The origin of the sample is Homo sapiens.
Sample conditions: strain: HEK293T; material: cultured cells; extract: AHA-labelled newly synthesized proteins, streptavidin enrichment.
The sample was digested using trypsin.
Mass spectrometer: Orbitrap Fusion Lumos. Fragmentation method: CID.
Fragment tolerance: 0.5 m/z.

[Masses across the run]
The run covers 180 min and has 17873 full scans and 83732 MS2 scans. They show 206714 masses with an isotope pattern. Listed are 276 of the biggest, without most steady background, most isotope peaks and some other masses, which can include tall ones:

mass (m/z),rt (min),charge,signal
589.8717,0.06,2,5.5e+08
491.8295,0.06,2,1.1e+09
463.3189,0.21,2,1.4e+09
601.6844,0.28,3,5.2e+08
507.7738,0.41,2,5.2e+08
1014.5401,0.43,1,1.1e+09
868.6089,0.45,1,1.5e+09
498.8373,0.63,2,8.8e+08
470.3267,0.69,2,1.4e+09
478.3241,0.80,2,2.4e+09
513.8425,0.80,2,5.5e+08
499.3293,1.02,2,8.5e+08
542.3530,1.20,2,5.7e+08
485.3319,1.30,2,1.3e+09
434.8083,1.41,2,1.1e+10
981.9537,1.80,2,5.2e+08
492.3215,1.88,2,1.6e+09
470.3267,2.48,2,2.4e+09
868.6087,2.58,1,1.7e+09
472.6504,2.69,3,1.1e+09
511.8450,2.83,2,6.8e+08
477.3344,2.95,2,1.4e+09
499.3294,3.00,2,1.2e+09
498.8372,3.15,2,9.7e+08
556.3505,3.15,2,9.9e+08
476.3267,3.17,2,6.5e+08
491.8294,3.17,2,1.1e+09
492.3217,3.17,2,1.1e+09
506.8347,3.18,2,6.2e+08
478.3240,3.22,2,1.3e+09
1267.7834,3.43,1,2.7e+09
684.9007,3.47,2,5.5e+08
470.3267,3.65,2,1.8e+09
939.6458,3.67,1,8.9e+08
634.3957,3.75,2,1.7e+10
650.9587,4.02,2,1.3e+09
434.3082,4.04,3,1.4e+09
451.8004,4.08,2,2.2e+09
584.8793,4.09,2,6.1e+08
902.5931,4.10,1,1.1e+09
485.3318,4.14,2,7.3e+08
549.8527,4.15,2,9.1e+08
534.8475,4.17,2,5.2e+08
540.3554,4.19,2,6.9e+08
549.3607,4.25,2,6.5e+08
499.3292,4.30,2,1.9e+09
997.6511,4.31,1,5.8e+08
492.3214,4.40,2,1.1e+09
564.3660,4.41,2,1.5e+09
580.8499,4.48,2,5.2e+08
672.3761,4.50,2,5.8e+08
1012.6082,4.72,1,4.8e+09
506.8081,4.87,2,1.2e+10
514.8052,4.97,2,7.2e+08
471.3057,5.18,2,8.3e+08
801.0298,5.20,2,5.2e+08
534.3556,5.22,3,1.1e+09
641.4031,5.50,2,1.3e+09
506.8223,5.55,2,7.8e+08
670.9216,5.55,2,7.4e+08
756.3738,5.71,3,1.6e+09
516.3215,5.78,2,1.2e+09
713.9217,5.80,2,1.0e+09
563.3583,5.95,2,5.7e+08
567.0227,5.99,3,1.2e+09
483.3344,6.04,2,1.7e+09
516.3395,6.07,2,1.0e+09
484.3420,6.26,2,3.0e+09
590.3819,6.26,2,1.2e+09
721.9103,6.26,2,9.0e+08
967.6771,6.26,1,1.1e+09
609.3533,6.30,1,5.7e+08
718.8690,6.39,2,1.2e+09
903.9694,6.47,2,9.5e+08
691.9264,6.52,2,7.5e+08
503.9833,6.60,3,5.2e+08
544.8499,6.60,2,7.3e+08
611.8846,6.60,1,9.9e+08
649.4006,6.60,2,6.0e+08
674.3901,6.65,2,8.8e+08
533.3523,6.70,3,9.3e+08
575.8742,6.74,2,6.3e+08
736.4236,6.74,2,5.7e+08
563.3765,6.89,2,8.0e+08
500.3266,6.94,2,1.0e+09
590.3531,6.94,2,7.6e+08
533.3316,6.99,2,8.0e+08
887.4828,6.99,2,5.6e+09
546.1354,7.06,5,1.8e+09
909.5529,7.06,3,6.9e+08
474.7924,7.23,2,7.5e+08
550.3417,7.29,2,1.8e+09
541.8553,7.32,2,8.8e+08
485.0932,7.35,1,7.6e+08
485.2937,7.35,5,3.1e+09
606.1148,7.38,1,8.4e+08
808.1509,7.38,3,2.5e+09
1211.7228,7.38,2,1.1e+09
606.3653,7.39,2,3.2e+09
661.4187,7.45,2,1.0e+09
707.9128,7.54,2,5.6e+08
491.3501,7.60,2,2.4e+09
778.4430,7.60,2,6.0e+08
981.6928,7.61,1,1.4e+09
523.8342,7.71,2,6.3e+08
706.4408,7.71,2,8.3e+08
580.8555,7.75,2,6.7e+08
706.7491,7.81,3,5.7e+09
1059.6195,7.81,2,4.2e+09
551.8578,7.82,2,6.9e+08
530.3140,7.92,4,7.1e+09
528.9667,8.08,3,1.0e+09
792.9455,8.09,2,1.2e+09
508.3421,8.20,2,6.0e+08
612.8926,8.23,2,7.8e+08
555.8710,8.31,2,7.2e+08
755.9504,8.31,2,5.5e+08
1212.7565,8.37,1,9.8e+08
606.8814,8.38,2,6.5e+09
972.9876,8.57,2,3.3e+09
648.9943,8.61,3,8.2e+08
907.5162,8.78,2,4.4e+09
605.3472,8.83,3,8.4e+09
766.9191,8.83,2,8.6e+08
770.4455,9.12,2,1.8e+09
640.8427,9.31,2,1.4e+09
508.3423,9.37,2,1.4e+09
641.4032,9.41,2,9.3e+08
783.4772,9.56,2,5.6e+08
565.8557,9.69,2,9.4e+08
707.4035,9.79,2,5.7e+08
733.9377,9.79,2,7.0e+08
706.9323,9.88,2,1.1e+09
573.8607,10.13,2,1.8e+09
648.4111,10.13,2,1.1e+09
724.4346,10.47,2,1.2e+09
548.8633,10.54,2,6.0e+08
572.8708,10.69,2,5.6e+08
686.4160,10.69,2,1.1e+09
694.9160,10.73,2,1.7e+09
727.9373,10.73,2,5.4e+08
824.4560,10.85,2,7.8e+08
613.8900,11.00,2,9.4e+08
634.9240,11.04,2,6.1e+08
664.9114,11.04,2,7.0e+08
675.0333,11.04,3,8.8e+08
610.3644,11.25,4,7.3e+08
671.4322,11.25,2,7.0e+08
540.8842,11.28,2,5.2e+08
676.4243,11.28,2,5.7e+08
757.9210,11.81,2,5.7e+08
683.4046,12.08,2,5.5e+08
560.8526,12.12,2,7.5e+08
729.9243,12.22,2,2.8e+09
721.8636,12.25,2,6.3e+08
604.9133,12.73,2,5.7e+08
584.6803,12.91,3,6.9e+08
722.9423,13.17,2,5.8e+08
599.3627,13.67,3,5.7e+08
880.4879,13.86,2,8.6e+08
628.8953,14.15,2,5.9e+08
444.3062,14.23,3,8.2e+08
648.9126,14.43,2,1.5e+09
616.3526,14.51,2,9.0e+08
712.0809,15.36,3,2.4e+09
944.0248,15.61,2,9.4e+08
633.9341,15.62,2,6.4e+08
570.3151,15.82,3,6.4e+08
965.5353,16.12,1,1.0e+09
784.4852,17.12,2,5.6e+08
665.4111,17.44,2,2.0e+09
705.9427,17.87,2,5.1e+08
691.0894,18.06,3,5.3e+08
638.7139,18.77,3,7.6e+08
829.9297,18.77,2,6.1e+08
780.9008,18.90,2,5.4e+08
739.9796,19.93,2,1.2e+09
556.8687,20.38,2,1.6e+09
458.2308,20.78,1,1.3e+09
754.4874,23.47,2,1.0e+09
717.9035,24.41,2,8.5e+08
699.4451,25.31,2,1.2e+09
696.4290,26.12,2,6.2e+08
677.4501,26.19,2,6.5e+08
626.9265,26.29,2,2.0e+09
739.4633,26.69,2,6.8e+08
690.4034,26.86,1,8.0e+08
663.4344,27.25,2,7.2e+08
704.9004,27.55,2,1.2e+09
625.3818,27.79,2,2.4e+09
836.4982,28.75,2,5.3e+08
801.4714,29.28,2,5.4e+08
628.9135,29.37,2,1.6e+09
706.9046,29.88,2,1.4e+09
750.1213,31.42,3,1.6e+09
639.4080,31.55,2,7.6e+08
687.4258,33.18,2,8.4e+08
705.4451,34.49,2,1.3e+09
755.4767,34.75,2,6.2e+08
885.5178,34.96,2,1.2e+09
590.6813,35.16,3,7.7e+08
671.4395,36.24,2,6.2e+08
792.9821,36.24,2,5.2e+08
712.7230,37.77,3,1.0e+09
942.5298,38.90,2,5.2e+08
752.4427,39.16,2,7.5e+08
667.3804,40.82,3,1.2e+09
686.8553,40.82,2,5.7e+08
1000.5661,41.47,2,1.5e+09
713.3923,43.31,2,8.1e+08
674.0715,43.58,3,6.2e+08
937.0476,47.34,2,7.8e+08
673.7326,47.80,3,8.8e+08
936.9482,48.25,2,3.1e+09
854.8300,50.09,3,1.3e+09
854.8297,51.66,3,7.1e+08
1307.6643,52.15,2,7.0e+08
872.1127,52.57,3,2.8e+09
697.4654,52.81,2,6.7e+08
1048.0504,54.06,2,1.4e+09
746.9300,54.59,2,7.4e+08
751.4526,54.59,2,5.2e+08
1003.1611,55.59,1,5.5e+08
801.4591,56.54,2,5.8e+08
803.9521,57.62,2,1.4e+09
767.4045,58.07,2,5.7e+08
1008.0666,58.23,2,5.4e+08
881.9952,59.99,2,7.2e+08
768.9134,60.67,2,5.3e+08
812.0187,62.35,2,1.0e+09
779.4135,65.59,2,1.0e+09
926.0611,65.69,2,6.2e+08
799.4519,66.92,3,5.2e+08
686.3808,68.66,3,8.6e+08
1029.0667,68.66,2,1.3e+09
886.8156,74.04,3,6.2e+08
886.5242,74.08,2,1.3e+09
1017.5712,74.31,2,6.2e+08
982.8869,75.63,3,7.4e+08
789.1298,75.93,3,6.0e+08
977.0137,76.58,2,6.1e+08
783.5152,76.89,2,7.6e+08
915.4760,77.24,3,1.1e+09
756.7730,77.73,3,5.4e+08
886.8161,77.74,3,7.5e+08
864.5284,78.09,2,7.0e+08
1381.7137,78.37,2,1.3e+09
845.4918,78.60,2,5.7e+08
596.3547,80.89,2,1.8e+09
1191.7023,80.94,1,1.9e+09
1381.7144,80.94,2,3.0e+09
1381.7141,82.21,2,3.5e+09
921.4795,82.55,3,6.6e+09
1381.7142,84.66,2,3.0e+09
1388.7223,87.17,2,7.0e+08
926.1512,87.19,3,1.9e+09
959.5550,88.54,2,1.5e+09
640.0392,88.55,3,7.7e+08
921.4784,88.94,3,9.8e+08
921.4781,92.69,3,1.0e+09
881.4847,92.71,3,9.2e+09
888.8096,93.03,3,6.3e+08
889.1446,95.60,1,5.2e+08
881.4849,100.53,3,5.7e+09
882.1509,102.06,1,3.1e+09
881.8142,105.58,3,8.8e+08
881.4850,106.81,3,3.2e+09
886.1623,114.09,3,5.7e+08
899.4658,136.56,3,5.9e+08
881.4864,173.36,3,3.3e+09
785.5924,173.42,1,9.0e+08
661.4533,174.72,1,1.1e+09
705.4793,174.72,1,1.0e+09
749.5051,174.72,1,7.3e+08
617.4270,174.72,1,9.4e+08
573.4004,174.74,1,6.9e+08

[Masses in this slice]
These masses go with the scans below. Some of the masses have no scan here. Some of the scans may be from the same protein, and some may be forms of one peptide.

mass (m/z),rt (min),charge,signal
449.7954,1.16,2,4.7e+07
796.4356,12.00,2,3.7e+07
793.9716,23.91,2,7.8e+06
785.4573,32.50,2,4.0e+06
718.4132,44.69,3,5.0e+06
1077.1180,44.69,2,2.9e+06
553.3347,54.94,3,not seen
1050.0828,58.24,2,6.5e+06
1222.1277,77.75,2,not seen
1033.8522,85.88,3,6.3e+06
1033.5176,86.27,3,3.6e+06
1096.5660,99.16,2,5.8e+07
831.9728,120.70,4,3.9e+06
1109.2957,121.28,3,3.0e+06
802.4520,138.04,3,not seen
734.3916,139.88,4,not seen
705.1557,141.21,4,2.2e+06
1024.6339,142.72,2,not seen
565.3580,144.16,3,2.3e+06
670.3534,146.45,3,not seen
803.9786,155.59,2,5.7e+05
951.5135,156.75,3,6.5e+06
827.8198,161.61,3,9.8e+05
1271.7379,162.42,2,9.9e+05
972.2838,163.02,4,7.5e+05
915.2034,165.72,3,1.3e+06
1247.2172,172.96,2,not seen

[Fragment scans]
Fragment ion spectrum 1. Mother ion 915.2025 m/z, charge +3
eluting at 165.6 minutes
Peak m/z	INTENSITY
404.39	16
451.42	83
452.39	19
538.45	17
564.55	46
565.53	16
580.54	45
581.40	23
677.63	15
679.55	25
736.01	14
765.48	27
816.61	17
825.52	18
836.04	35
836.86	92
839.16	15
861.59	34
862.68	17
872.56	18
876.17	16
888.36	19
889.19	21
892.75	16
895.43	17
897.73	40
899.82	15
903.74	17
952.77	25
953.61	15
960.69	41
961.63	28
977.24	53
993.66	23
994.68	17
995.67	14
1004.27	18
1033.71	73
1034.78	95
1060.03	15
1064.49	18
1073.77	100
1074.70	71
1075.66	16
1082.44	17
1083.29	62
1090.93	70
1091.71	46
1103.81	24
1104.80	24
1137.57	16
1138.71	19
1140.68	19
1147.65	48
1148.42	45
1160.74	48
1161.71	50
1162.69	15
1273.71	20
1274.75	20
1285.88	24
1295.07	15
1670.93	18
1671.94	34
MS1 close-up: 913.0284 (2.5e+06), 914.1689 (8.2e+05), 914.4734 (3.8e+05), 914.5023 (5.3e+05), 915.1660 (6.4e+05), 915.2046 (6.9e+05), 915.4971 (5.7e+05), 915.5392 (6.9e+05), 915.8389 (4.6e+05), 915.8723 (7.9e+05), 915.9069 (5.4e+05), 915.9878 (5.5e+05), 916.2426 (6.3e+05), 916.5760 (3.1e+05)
Identified fragments:
  538.45 y4
  736.01 b10^2
  765.48 y6
  836.04 y14^2
  861.59 b5
  862.68 b5 isotope
  892.75 y15^2
  960.69 b6
  961.63 b6 isotope
  1073.77 b7
  1074.70 b7 isotope
  1103.81 y9 or b17^2
  1160.74 y10
  1273.71 y11
  1274.75 y11 isotope
  1670.93 y14
Top candidate: [+304.2071]-QVSLEVIPNWLGPLQNLLHIR (strong)
From: Glycosylated lysosomal membrane protein (GLMP, Q8WWB7)

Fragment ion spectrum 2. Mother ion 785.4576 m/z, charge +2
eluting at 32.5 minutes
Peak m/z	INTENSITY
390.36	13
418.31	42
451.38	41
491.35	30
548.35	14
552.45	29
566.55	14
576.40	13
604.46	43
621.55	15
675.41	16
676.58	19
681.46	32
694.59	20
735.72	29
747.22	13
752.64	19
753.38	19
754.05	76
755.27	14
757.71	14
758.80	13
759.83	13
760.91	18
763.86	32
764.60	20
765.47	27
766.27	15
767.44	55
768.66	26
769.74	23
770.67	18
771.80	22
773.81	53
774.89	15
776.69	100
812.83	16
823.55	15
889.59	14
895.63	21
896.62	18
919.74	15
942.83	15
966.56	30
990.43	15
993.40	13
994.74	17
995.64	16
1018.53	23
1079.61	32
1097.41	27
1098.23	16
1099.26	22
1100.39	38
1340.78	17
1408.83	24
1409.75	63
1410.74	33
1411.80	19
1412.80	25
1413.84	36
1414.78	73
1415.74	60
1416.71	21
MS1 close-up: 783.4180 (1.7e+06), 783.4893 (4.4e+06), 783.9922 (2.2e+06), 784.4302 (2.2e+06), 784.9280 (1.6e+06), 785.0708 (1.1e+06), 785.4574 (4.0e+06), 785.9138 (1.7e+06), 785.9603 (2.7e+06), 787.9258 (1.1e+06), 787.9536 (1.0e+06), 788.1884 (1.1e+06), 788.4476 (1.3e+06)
Identified fragments:
  451.38 y1
  491.35 b1
  552.45 y2
  576.40 a2
  604.46 b2
  675.41 b3
  681.46 y3
  776.69 precursor-18^2
  889.59 b5
  895.63 y5
  966.56 y6
  1018.53 b6
  1079.61 y7
Top candidate: [+304.2071]-WIADVETK[+304.2071] (very strong)
From: E3 ISG15--protein ligase HERC5 (HERC5, Q9UII4)

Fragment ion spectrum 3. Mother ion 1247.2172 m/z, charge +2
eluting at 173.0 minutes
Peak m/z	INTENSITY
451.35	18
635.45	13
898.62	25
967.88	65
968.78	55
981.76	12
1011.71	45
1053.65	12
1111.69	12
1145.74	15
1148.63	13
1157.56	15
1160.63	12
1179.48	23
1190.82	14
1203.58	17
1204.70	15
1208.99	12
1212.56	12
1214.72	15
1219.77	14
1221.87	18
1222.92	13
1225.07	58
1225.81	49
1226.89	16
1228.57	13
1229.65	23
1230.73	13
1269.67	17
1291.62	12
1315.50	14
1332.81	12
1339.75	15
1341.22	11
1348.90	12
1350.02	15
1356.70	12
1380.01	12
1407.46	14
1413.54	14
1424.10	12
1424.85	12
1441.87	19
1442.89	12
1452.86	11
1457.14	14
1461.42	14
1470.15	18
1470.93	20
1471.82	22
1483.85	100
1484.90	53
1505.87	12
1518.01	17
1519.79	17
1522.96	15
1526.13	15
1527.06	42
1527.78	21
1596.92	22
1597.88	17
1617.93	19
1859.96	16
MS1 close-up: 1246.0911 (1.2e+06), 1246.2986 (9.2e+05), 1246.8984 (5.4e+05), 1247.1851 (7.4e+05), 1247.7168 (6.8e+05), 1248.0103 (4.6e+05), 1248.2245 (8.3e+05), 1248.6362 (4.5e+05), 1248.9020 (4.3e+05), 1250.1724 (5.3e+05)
Identified fragments:
  451.35 y1
  635.45 y3
  1225.07 y8
  1269.67 b9
  1339.75 b10-17
  1356.70 b10
Top candidate: [+304.2071]-VFGSFAENLSFLLEALK[+304.2071] (weak)
From: Origin recognition complex subunit 4 (ORC4, O43929), if the peptide is right

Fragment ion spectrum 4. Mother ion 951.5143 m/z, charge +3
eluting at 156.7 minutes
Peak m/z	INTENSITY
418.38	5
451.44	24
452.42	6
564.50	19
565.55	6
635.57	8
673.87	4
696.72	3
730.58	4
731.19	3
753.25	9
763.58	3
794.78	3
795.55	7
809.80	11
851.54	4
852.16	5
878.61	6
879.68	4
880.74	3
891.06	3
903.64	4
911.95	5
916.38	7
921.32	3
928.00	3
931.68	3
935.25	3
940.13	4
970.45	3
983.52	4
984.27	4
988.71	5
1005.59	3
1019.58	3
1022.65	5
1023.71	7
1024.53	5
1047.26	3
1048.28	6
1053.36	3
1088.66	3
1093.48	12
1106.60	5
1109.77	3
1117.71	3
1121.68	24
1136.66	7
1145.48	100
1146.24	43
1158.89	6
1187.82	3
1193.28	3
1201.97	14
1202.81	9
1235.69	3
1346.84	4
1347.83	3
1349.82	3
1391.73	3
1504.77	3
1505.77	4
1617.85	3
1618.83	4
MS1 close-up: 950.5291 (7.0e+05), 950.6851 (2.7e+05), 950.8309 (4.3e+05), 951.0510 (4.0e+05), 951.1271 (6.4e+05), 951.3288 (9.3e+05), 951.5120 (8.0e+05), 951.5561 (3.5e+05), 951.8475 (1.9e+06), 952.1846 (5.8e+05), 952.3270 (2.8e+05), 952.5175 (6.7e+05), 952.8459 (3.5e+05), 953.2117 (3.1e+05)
Identified fragments:
  418.38 b1
  451.44 y1
  452.42 y1 isotope
  564.50 y2
  565.55 y2 isotope
  635.57 y3
  753.25 b11^2
  763.58 y4
  809.80 b12^2
  878.61 y5
  879.68 y5 isotope
  903.64 b6
  931.68 b14^2
  1088.66 y7-18
  1109.77 b17^2
  1145.48 b18^2
  1201.97 b19^2
  1235.69 y8
  1391.73 b10
  1504.77 b11
  1505.77 b11 isotope
  1617.85 b12
Top candidate: [+304.2071]-LSVGLEDEEDLLEDLDQALK[+304.2071] (strong)
From: Cystathionine gamma-lyase (CTH, P32929)

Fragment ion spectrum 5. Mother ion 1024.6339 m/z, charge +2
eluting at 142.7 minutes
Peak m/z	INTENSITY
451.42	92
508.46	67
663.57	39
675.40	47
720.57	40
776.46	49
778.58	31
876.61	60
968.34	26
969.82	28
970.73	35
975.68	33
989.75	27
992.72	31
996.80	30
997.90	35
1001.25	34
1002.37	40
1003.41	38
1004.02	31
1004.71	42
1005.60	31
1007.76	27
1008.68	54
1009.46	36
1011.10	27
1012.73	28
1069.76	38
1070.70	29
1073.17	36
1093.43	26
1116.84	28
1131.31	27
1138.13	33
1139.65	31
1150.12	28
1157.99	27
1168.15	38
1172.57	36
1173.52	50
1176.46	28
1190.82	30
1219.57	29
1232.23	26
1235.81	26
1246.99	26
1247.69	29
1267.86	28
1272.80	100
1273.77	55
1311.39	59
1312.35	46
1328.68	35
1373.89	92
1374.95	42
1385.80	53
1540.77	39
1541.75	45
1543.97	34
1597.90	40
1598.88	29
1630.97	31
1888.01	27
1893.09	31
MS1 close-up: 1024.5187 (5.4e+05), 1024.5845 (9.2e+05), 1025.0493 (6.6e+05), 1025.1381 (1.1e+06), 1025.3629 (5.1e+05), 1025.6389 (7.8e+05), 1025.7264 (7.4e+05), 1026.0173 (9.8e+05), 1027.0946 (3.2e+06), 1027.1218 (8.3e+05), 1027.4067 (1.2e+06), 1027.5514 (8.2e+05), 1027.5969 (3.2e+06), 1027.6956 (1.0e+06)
Identified fragments:
  451.42 y1
  663.57 y3
  778.58 y4
  1004.71 y6
  1005.60 y6 isotope
  1157.99 b9
  1219.57 y8
  1385.80 b11
  1543.97 y12
  1597.90 b13
  1598.88 b13 isotope
  1630.97 y13
Top candidate: [+304.2071]-ISPGGISQILDLVK[+304.2071] (strong)
From: DNA primase large subunit (PRIM2, P49643)

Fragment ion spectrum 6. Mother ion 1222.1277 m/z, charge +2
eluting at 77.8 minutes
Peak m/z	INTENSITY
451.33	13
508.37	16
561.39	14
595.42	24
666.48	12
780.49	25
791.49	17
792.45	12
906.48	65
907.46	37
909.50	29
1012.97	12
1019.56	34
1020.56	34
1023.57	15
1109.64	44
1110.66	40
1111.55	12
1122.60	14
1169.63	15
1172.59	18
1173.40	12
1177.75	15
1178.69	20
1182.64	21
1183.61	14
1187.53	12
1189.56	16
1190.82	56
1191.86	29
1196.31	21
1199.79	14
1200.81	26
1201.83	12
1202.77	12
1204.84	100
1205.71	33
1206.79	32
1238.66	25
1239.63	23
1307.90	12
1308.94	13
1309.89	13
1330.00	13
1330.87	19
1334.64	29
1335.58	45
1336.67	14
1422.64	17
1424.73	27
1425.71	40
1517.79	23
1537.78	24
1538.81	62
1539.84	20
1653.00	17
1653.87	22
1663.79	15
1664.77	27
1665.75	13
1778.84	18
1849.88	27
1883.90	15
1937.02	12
Identified fragments:
  451.33 y1
  508.37 y2
  561.39 b3
  595.42 y3
  666.48 y4
  780.49 y5
  791.49 b5
  906.48 b6
  907.46 b6 isotope
  909.50 y6
  1012.97 y16^2
  1019.56 b7
  1109.64 y8
  1187.53 b8-18
  1238.66 y9
  1239.63 y9 isotope
  1334.64 b9
  1424.73 y10
  1517.79 b11-17
  1537.78 y11
  1653.00 y12
  1653.87 y12 isotope
  1663.79 b12
  1937.02 y15-17
Top candidate: [+304.2071]-NAATEDLWESLENASGK[+304.2071] (very strong)
From: Puromycin-sensitive aminopeptidase (NPEPPS, P55786)

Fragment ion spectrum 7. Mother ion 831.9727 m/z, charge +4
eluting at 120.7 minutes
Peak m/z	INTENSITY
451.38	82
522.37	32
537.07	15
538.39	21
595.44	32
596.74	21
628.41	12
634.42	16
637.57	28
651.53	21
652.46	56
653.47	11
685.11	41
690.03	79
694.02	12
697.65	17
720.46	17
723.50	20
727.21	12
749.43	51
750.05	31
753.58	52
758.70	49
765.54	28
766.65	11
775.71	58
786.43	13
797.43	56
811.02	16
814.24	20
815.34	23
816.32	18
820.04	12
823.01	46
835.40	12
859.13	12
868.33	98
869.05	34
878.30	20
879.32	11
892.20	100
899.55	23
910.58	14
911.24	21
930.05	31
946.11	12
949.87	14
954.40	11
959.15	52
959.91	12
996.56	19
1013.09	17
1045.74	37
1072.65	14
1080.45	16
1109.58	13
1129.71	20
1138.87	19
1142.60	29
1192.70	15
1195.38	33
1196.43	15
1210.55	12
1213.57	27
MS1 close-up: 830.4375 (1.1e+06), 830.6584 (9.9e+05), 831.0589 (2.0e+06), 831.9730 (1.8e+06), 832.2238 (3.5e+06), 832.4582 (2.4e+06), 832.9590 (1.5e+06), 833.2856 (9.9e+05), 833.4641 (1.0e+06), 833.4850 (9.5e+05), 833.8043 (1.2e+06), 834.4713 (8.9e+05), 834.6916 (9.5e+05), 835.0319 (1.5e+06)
Identified fragments:
  451.38 y1
  538.39 y2
  595.44 y3
  634.42 y4-18
  652.46 y4
  653.47 y4 isotope
  723.50 y5
  765.54 b4
  766.65 b4 isotope
  775.71 b11^2 or y14^2
  1045.74 b16^2
  1138.87 b18^2
  1195.38 b19^2
Top candidate: [+304.2071]-VLTFALSEEVRPQDTVSVIGGVAGGSK[+304.2071] (very strong)
From: Puromycin-sensitive aminopeptidase (NPEPPS, P55786)

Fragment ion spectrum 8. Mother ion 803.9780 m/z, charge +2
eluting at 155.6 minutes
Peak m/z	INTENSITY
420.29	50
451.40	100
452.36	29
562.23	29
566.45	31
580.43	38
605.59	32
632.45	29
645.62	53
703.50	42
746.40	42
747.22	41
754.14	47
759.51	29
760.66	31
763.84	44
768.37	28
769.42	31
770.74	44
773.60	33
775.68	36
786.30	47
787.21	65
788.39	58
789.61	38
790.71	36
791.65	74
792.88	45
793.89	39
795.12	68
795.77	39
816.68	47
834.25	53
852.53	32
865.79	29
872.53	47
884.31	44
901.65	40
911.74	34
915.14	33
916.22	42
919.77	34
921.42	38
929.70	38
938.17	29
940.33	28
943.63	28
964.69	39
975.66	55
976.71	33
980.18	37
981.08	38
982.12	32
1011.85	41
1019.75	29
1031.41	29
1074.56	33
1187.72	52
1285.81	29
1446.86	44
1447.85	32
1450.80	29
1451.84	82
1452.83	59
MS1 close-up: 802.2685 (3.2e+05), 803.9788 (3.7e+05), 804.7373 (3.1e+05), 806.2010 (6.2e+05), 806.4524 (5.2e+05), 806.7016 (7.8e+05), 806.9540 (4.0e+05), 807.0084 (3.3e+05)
Identified fragments:
  420.29 b1
  451.40 y3
  452.36 y3 isotope
  632.45 b3
  703.50 b4
  791.65 y6
  795.12 precursor-18^2
  816.68 b5
  929.70 b6
  975.66 y8
  976.71 y8 isotope
  1074.56 y9
  1187.72 y10
  1285.81 b9
Top candidate: [+304.2071]-DIVAIILNEFR (very strong)
From: DNA primase large subunit (PRIM2, P49643)

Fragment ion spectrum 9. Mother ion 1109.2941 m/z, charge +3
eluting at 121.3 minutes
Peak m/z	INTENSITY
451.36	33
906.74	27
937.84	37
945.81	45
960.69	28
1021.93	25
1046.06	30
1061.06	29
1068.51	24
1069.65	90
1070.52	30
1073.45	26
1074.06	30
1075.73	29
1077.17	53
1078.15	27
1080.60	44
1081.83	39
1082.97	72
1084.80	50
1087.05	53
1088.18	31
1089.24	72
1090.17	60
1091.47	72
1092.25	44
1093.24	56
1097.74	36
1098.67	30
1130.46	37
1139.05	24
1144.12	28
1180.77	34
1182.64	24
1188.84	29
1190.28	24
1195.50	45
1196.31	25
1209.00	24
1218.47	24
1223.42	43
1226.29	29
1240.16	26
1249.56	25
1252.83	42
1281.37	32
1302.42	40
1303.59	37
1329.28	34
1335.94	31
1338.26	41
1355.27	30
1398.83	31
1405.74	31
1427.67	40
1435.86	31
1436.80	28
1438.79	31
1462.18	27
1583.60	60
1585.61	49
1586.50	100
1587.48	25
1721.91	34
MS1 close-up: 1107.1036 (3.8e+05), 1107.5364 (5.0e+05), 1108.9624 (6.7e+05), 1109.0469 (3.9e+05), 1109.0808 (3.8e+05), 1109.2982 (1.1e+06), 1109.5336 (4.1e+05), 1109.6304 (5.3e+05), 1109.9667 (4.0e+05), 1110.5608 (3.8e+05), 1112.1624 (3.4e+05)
Identified fragments:
  451.36 y1
  945.81 b14^2
  1046.06 b16^2
  1080.60 y19^2
  1089.24 b17^2
  1139.05 b18^2
  1188.84 y21^2
  1195.50 b19^2
  1435.86 y13
  1436.80 y13 isotope
Top candidate: [+304.2071]-VLTFALSEEVRPQDTVSVIGGVAGGSK[+304.2071] isolated at M+1 (weak) / [+304.2071]-VLTFALSEEVRPQ[+0.9840]DTVSVIGGVAGGSK[+304.2071] (very weak)
From: Puromycin-sensitive aminopeptidase (NPEPPS, P55786), if the peptide is right

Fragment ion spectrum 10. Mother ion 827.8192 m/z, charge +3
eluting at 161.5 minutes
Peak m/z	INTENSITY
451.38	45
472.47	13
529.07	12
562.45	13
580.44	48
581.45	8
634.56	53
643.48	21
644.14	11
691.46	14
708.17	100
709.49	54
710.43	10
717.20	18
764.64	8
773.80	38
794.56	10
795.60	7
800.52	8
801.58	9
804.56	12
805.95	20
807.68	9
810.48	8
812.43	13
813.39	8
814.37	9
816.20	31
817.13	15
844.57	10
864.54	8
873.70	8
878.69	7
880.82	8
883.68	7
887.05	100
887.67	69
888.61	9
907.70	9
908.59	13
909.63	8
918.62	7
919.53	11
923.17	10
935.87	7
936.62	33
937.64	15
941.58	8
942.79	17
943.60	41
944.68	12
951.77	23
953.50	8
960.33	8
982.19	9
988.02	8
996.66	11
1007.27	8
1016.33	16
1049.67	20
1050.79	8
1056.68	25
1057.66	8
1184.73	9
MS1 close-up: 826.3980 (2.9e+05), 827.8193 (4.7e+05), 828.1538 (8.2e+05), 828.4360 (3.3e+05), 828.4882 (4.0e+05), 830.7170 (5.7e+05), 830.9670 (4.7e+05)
Identified fragments:
  451.38 y1
  562.45 y2-18
  580.44 y2
  581.45 y2 isotope
  634.56 b9-18^2 or b3
  643.48 b9^2
  691.46 y3-18
  708.17 b10-18^2
  709.49 y3
  710.43 y3 isotope
  717.20 b10^2
  764.64 b11-18^2
  773.80 b11^2
  804.56 y4-18
  844.57 b5
  887.05 b13^2
  918.62 y5-18
  919.53 y5-17
  936.62 y5
  937.64 y5 isotope
  942.79 b14-18^2
  943.60 b6
  944.68 b6 isotope
  951.77 b14^2
  1007.27 b15-18^2
  1016.33 b15^2
  1049.67 y6
  1050.79 y6 isotope
  1056.68 b7
  1057.66 b7 isotope
  1184.73 b8
Top candidate: [+304.2071]-SELPLVIQTFLNLEEK[+304.2071] (very strong)
From: Sodium-coupled neutral amino acid transporter 3 (SLC38A3, Q99624)

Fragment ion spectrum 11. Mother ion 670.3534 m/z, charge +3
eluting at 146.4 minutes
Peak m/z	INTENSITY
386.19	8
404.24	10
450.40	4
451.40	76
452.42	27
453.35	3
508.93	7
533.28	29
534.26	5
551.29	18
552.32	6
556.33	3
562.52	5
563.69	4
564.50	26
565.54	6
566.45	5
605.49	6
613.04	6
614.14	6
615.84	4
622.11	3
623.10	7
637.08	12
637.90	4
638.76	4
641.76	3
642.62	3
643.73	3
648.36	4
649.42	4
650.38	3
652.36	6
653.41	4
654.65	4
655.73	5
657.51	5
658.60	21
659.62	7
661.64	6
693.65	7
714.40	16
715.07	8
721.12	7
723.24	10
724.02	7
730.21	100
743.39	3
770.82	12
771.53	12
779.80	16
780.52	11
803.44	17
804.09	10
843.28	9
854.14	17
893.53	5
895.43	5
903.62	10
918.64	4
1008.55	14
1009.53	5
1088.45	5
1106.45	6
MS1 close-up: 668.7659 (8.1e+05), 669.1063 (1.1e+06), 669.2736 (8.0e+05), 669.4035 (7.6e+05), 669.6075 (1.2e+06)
Identified fragments:
  386.19 b3-18
  404.24 b3
  451.40 y1
  452.42 y1 isotope
  533.28 b4-18
  534.26 b4-18 isotope
  551.29 b4
  552.32 b4 isotope
  564.50 y2
  565.54 y2 isotope
  714.40 b12-18^2
  723.24 b12^2
  730.21 y10^2
  779.80 b13^2
  803.44 y11^2
  854.14 y12^2
  903.62 y5
  918.64 y13^2
  1106.45 b9
Top candidate: [+42.0106]-METFDPTELPELLK[+304.2071] (very strong)
From: DNA primase small subunit (PRIM1, P49642)

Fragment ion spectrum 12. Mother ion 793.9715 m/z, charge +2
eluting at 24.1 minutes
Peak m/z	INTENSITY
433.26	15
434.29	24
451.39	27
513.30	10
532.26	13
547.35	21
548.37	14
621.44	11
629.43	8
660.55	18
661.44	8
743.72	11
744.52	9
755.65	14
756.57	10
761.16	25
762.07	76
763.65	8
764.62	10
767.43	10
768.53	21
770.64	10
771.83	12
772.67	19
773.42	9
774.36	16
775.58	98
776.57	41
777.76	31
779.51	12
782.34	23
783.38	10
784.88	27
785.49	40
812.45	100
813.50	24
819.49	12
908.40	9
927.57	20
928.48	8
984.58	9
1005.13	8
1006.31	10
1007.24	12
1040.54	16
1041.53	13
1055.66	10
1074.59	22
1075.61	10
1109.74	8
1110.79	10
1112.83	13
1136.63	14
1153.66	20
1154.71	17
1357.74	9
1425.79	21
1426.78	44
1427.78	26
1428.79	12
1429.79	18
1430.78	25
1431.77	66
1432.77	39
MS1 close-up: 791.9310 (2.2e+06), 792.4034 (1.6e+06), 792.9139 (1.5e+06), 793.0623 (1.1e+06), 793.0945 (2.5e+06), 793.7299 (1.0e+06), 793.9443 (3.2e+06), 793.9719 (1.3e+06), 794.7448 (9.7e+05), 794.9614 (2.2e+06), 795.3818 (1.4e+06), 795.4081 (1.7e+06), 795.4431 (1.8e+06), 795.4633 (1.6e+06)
Identified fragments:
  433.26 b1
  434.29 y1-17
  451.39 y1
  532.26 b2
  547.35 y2-17
  621.44 y3
  768.53 y4
  784.88 precursor-18^2
  819.49 b5
  984.58 y6
  1055.66 y7
  1136.63 b8
Top candidate: [+304.2071]-QVASEFGLK[+304.2071] (very strong)
From: Cystathionine gamma-lyase (CTH, P32929)

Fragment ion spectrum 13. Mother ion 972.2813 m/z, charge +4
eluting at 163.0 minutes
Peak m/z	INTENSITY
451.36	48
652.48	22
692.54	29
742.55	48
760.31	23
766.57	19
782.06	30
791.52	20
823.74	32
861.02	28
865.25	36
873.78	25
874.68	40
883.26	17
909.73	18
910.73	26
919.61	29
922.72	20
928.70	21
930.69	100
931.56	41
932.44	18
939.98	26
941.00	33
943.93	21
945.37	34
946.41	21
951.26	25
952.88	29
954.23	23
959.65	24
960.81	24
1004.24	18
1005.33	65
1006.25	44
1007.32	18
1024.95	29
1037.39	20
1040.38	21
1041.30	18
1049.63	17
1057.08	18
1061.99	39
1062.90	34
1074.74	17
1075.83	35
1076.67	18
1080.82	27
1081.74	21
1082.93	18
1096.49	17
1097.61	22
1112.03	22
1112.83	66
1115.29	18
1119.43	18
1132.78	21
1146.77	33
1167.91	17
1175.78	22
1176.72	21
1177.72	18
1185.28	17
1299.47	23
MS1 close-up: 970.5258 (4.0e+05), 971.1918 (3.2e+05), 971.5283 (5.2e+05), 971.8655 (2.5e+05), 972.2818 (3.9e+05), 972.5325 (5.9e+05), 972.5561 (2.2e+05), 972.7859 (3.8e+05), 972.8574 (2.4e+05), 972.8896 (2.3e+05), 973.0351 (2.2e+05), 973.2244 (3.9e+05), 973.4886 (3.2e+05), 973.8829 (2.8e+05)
Identified fragments:
  451.36 y1
  742.55 y3
  883.26 y13^2 or b14^2
  919.61 b6
  928.70 y5
  930.69 b15-18^2
  1004.24 b16^2
  1005.33 y15^2
  1061.99 y16^2 or b17^2
  1299.47 y21^2
Top candidate: [+304.2071]-IITSEAQELGDTTTLEDPSIIAEILSVYQK[+304.2071] (strong)
From: Acetyl-coenzyme A synthetase 2-like, mitochondrial (ACSS1, Q9NUB1)

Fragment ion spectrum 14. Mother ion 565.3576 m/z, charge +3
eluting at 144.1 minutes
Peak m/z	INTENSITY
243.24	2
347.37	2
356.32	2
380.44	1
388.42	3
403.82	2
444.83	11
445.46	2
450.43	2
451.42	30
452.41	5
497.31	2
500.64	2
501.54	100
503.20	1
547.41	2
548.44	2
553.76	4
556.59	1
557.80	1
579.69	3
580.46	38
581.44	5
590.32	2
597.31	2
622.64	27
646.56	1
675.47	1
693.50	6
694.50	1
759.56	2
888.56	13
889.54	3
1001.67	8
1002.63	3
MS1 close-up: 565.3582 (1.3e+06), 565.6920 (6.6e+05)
Identified fragments:
  444.83 b5^2
  451.42 y1
  452.41 y1 isotope
  501.54 b6^2
  580.46 y2
  622.64 b8^2
  693.50 y3
  694.50 y3 isotope
  759.56 b4
  888.56 b5
  889.54 b5 isotope
  1001.67 b6
  1002.63 b6 isotope
Top candidate: [+304.2071]-LDILELLEK[+304.2071] (very strong)
From: Origin recognition complex subunit 4 (ORC4, O43929)

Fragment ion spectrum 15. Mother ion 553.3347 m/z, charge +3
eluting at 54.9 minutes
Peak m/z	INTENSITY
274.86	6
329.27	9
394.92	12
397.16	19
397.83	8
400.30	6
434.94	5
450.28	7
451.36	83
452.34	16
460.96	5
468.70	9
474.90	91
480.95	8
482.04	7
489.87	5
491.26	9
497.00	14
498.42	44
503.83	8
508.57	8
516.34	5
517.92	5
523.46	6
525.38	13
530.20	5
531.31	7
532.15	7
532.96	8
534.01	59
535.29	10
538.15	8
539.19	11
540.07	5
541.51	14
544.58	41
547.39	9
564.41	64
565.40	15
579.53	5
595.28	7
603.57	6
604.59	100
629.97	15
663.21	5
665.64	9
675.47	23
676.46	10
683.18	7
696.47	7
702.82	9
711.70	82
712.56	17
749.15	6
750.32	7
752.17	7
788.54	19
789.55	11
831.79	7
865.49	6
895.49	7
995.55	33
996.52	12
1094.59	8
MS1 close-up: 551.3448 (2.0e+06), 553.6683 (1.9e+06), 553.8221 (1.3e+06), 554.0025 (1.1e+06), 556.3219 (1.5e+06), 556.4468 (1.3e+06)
Identified fragments:
  451.36 y1
  452.34 y1 isotope
  460.96 b5-18^2
  491.26 b1
  498.42 b6^2
  564.41 y2
  565.40 y2 isotope
  604.59 b8^2 or b2
  995.55 b6
  996.52 b6 isotope
  1094.59 b7
Top candidate: [+304.2071]-WLNYGGVIK[+304.2071] (very strong)
From: DNA primase small subunit (PRIM1, P49642)

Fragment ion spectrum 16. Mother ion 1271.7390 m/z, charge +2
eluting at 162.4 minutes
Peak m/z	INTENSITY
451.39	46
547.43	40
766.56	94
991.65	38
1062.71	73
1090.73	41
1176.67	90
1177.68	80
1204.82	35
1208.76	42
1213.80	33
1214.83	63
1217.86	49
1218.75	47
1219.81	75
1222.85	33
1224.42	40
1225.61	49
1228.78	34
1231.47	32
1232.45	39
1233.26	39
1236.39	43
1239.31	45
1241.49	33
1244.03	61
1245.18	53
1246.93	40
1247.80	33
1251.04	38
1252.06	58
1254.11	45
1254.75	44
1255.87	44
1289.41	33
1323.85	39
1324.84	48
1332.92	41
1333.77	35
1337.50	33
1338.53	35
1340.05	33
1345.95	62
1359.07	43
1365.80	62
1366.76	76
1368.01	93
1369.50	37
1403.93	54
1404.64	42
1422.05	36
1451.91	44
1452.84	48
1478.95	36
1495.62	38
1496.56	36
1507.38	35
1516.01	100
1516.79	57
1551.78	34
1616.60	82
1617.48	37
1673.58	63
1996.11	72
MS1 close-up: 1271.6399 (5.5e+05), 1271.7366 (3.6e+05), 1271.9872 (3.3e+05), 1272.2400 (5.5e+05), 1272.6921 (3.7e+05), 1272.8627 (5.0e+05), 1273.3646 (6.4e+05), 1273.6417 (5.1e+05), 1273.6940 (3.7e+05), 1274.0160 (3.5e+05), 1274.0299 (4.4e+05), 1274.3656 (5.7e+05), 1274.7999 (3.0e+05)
Identified fragments:
  451.39 y1
  547.43 b2
  991.65 b6
  1090.73 b7
  1176.67 y7
  1177.68 y7 isotope
  1323.85 y8
  1365.80 b9
  1451.91 y9
  1452.84 y9 isotope
Top candidate: [+304.2071]-EIPFSLVQFPLWESLK[+304.2071] isolated at M+1 (moderate) / [+304.2071]-EIPFSLVQ[+0.9840]FPLWESLK[+304.2071] (very weak)
From: Mitochondrial S-adenosylmethionine carrier protein (SLC25A26, Q70HW3), if the peptide is right

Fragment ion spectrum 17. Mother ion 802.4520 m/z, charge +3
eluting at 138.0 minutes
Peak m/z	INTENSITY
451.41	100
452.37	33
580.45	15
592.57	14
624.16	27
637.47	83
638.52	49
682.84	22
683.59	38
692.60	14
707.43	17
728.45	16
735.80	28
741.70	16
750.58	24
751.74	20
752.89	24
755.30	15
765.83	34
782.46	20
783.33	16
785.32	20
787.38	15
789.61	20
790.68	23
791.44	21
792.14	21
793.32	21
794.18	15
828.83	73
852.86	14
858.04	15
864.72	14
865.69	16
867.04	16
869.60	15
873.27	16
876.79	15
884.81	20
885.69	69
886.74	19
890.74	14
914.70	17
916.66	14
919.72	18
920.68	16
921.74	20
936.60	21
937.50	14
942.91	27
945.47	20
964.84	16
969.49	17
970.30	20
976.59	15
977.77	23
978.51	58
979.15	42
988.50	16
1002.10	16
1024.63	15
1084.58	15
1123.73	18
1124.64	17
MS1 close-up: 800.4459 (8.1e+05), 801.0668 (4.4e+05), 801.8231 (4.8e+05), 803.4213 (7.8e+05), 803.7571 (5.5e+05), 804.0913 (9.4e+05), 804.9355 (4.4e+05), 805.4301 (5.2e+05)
Identified fragments:
  451.41 y1
  637.47 y2
  750.58 y3
  828.83 y12^2 or b13^2
  885.69 y13^2
  936.60 y5
  937.50 y5 isotope
  976.59 b6
  977.77 y15^2
  978.51 b15^2
  1123.73 b7
Top candidate: [+304.2071]-FPSNLLFTSASGELWK[+304.2071] (strong)
From: Cytosolic arginine sensor for mTORC1 subunit 2 (CASTOR2, A6NHX0)

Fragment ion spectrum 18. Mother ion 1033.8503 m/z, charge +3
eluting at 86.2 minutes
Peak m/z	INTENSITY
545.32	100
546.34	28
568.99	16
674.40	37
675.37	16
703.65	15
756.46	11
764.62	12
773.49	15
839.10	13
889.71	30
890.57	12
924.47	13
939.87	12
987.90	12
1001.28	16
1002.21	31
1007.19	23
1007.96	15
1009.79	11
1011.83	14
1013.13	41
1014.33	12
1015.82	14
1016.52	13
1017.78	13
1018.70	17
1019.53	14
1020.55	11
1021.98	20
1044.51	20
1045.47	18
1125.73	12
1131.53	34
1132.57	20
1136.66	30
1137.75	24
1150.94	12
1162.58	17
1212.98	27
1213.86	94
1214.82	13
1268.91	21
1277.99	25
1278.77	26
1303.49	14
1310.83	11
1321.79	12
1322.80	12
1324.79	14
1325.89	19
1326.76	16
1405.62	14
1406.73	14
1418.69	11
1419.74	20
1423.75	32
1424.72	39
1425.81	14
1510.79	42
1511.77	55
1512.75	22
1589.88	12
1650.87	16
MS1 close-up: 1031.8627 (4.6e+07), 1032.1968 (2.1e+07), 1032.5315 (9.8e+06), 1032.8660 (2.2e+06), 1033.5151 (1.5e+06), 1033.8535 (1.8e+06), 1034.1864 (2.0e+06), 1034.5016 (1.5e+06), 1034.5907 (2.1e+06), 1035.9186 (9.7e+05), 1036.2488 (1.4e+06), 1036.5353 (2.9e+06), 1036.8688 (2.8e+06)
Identified fragments:
  545.32 y5
  546.34 y5 isotope
  674.40 y6
  675.37 y6 isotope
  773.49 y7
  924.47 b5
  1136.66 b7
  1137.75 b7 isotope
  1162.58 y11
  1268.91 b21-18^2
  1277.99 b21^2
  1310.83 b9
  1324.79 y25-18^2
  1423.75 b10
  1510.79 b11
  1589.88 b12-18
Top candidate: [+304.2071]-QNYVDLVSSLSPSLESSSQVEPGTDR isolated at M+1 (weak) / [+304.2071]-QNYVDLVSSLSPSLESSSQ[+0.9840]VEPGTDR (very weak)
From: Enoyl-CoA delta isomerase 2 (ECI2, O75521), if the peptide is right

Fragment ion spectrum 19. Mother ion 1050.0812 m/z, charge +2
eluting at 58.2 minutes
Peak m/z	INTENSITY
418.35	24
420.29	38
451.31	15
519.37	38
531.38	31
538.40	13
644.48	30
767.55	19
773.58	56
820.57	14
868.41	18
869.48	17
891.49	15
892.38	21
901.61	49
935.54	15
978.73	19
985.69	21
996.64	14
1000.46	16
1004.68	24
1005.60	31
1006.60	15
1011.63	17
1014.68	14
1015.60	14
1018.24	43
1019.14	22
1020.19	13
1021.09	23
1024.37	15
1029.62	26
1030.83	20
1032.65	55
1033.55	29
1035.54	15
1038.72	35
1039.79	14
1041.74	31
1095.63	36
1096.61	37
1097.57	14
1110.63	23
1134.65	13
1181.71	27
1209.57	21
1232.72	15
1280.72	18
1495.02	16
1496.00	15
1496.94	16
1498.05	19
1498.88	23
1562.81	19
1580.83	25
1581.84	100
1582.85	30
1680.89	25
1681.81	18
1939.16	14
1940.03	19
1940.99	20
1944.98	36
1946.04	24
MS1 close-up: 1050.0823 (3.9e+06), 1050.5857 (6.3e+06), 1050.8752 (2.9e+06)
Identified fragments:
  420.29 b1
  451.31 y1
  519.37 b2
  538.40 y2
  820.57 b5
  868.41 y6
  891.49 b6
  1004.68 b7
  1038.72 y8
  1039.79 y8 isotope
  1095.63 y9
  1562.81 y14-18
  1580.83 y14
Top candidate: [+304.2071]-DVPGFAIGGLSGGESK[+304.2071] (very strong)
From: Queuine tRNA-ribosyltransferase catalytic subunit 1 (QTRT1, Q9BXR0)

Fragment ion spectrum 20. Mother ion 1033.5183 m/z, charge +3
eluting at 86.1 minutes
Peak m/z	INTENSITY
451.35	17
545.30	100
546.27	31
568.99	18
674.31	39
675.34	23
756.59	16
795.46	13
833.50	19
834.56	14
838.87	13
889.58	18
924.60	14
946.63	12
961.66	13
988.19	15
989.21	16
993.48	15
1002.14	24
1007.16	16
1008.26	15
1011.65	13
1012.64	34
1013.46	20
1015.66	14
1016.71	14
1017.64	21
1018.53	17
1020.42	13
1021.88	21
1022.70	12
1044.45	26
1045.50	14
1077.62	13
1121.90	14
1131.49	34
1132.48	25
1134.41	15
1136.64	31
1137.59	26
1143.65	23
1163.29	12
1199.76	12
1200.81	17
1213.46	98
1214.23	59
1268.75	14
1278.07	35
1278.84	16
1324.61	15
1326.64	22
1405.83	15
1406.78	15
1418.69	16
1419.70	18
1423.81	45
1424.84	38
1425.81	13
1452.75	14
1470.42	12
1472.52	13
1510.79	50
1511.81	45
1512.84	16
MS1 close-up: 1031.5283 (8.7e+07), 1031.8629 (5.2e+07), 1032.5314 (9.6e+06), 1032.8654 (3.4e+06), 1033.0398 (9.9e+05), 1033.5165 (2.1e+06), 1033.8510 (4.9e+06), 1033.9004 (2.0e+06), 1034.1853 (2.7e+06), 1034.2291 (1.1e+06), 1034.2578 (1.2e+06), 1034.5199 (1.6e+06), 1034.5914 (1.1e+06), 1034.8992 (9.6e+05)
Identified fragments:
  451.35 y8^2
  545.30 y5
  546.27 y5 isotope
  674.31 y6
  838.87 y16^2 or b13-18^2
  924.60 b5
  1012.64 b16^2
  1136.64 b7
  1137.59 b7 isotope
  1213.46 b20^2
  1278.07 b21^2
  1326.64 b22^2
  1405.83 b10-18
  1406.78 b10-17
  1423.81 b10
  1424.84 b10 isotope
  1510.79 b11
  1511.81 b11 isotope
Top candidate: [+304.2071]-QNYVDLVSSLSPSLESSSQVEPGTDR (strong)
From: Enoyl-CoA delta isomerase 2 (ECI2, O75521)

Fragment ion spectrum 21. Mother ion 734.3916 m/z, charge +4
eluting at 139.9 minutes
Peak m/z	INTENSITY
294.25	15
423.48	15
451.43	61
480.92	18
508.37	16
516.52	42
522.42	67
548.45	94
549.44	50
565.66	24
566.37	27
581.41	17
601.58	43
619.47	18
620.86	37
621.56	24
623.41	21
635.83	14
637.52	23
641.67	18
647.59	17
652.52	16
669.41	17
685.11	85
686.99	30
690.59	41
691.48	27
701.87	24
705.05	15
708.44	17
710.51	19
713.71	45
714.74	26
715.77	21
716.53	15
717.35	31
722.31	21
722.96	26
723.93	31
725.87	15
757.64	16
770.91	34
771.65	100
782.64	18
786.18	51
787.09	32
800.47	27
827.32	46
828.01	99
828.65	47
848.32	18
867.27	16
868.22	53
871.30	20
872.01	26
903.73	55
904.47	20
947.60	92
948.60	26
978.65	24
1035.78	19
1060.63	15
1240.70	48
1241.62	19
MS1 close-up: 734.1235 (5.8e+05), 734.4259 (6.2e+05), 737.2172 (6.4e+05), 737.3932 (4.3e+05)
Identified fragments: nothing assigned
Top candidate: unassigned

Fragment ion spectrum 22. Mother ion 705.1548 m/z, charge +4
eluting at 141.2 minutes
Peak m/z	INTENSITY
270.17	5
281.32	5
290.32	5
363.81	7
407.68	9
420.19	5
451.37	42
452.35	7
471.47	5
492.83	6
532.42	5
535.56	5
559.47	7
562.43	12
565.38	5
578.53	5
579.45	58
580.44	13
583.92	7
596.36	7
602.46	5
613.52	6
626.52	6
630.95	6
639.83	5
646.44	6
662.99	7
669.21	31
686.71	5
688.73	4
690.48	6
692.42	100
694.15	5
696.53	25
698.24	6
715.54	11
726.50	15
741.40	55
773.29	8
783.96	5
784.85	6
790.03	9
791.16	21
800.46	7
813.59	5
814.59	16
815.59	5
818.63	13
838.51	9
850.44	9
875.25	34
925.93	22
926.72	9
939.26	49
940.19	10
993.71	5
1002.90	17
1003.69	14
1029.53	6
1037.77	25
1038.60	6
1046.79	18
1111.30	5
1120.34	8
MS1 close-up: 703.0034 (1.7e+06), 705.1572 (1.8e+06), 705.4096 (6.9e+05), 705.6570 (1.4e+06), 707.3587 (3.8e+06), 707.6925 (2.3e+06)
Identified fragments:
  290.32 y2^2
  363.81 y3^2
  451.37 y1
  452.35 y1 isotope
  562.43 y2-17
  579.45 y2
  580.44 y2 isotope
  602.46 b3
  696.53 b10^2
  715.54 b4
  726.50 y3
  813.59 y4
  814.59 b5
  815.59 b5 isotope
  818.63 b12^2
  875.25 b13^2
  939.26 b14^2
  1002.90 y14^2 or b15^2
  1037.77 b16-18^2
  1046.79 b16^2
  1120.34 b17^2
Top candidate: [+304.2071]-ILALVPETIHDELQQSFQK[+304.2071] (very strong)
From: DNA primase small subunit (PRIM1, P49642)

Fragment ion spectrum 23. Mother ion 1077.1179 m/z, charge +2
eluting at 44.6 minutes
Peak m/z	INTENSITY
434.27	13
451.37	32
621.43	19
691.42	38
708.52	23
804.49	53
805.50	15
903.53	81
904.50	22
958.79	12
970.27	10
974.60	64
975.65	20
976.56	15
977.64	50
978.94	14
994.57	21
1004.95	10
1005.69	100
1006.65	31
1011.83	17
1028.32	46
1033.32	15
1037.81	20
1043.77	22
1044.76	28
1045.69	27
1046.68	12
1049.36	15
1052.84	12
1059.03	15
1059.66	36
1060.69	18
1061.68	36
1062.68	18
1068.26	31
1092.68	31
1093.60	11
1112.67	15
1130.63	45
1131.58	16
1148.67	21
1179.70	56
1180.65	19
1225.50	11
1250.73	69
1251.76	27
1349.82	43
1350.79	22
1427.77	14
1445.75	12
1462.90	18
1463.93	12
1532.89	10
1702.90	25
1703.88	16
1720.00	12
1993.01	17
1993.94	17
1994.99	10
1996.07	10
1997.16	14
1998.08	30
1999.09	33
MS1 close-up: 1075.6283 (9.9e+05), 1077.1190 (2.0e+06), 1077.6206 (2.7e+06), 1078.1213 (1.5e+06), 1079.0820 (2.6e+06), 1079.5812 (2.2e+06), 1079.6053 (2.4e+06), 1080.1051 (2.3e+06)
Identified fragments:
  434.27 b1
  451.37 y1
  621.43 y3
  691.42 b3
  708.52 y4
  804.49 b4
  805.50 b4 isotope
  903.53 b5
  904.50 b5 isotope
  974.60 b6
  975.65 b6 isotope
  1005.69 y7
  1006.65 y7 isotope
  1061.68 b7
  1062.68 b7 isotope
  1068.26 precursor-18^2
  1092.68 y8
  1093.60 y8 isotope
  1130.63 b8-18
  1131.58 b8-18 isotope
  1148.67 b8
  1179.70 y9
  1180.65 y9 isotope
  1250.73 y10
  1251.76 y10 isotope
  1349.82 y11
  1350.79 y11 isotope
  1427.77 b11-18
  1445.75 b11
  1462.90 y12
  1463.93 y12 isotope
  1532.89 b12
  1702.90 b14
  1703.88 b14 isotope
  1720.00 y14
Top candidate: [+304.2071]-EQEIVASSPSLSGLK[+304.2071] (very strong)
From: DNA primase large subunit (PRIM2, P49643)

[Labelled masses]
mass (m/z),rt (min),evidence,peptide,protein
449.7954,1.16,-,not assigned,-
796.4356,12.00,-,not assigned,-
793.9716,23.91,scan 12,[+304.2071]-QVASEFGLK[+304.2071],CTH
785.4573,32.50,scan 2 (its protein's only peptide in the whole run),[+304.2071]-WIADVETK[+304.2071],HERC5 (rests on one peptide)
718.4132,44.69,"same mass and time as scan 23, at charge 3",[+304.2071]-EQEIVASSPSLSGLK[+304.2071],PRIM2
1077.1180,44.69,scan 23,[+304.2071]-EQEIVASSPSLSGLK[+304.2071],PRIM2
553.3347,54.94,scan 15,[+304.2071]-WLNYGGVIK[+304.2071],PRIM1
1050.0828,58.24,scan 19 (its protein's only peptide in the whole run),[+304.2071]-DVPGFAIGGLSGGESK[+304.2071],QTRT1 (rests on one peptide)
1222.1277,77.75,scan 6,[+304.2071]-NAATEDLWESLENASGK[+304.2071],NPEPPS
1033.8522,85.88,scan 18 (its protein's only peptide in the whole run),[+304.2071]-QNYVDLVSSLSPSLESSSQVEPGTDR isolated at M+1 (only a guess),"ECI2, if the peptide is right (rests on one peptide)"
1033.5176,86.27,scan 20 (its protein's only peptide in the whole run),[+304.2071]-QNYVDLVSSLSPSLESSSQVEPGTDR,ECI2 (rests on one peptide)
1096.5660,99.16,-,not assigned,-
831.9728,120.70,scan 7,[+304.2071]-VLTFALSEEVRPQDTVSVIGGVAGGSK[+304.2071],NPEPPS
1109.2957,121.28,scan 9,[+304.2071]-VLTFALSEEVRPQDTVSVIGGVAGGSK[+304.2071] isolated at M+1 (only a guess),"NPEPPS, if the peptide is right"
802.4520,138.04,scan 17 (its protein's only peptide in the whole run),[+304.2071]-FPSNLLFTSASGELWK[+304.2071],CASTOR2 (rests on one peptide)
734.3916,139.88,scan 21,not assigned,-
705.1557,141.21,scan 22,[+304.2071]-ILALVPETIHDELQQSFQK[+304.2071],PRIM1
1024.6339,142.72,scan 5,[+304.2071]-ISPGGISQILDLVK[+304.2071],PRIM2
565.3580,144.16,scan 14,[+304.2071]-LDILELLEK[+304.2071],ORC4
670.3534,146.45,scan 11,[+42.0106]-METFDPTELPELLK[+304.2071],PRIM1
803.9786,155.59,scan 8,[+304.2071]-DIVAIILNEFR,PRIM2
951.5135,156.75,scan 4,[+304.2071]-LSVGLEDEEDLLEDLDQALK[+304.2071],CTH
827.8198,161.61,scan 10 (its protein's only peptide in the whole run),[+304.2071]-SELPLVIQTFLNLEEK[+304.2071],SLC38A3 (rests on one peptide)
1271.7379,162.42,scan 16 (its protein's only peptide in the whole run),[+304.2071]-EIPFSLVQFPLWESLK[+304.2071] isolated at M+1 (uncertain),"SLC25A26, if the peptide is right (rests on one peptide)"
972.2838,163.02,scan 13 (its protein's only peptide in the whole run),[+304.2071]-IITSEAQELGDTTTLEDPSIIAEILSVYQK[+304.2071],ACSS1 (rests on one peptide)
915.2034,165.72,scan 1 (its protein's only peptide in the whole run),[+304.2071]-QVSLEVIPNWLGPLQNLLHIR,GLMP (rests on one peptide)
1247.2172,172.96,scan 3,[+304.2071]-VFGSFAENLSFLLEALK[+304.2071] (uncertain),"ORC4, if the peptide is right"

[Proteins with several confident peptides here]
- Scans 4 and 12: 2 peptides of Cystathionine gamma-lyase (CTH, P32929). These scans cover residues 123-131 and 376-395 of its 405 residues.
- Scans 5, 8 and 23: 3 peptides of DNA primase large subunit (PRIM2, P49643). These scans cover residues 163-177, 213-223 and 403-416 of its 509 residues.
- Scans 6 and 7: 2 peptides of Puromycin-sensitive aminopeptidase (NPEPPS, P55786). These scans cover residues 472-488 and 795-821 of its 919 residues. Scan 9 may belong here too.
- Scans 11, 15 and 22: 3 peptides of DNA primase small subunit (PRIM1, P49642). These scans cover residues 1-14, 29-37 and 243-261 of its 420 residues.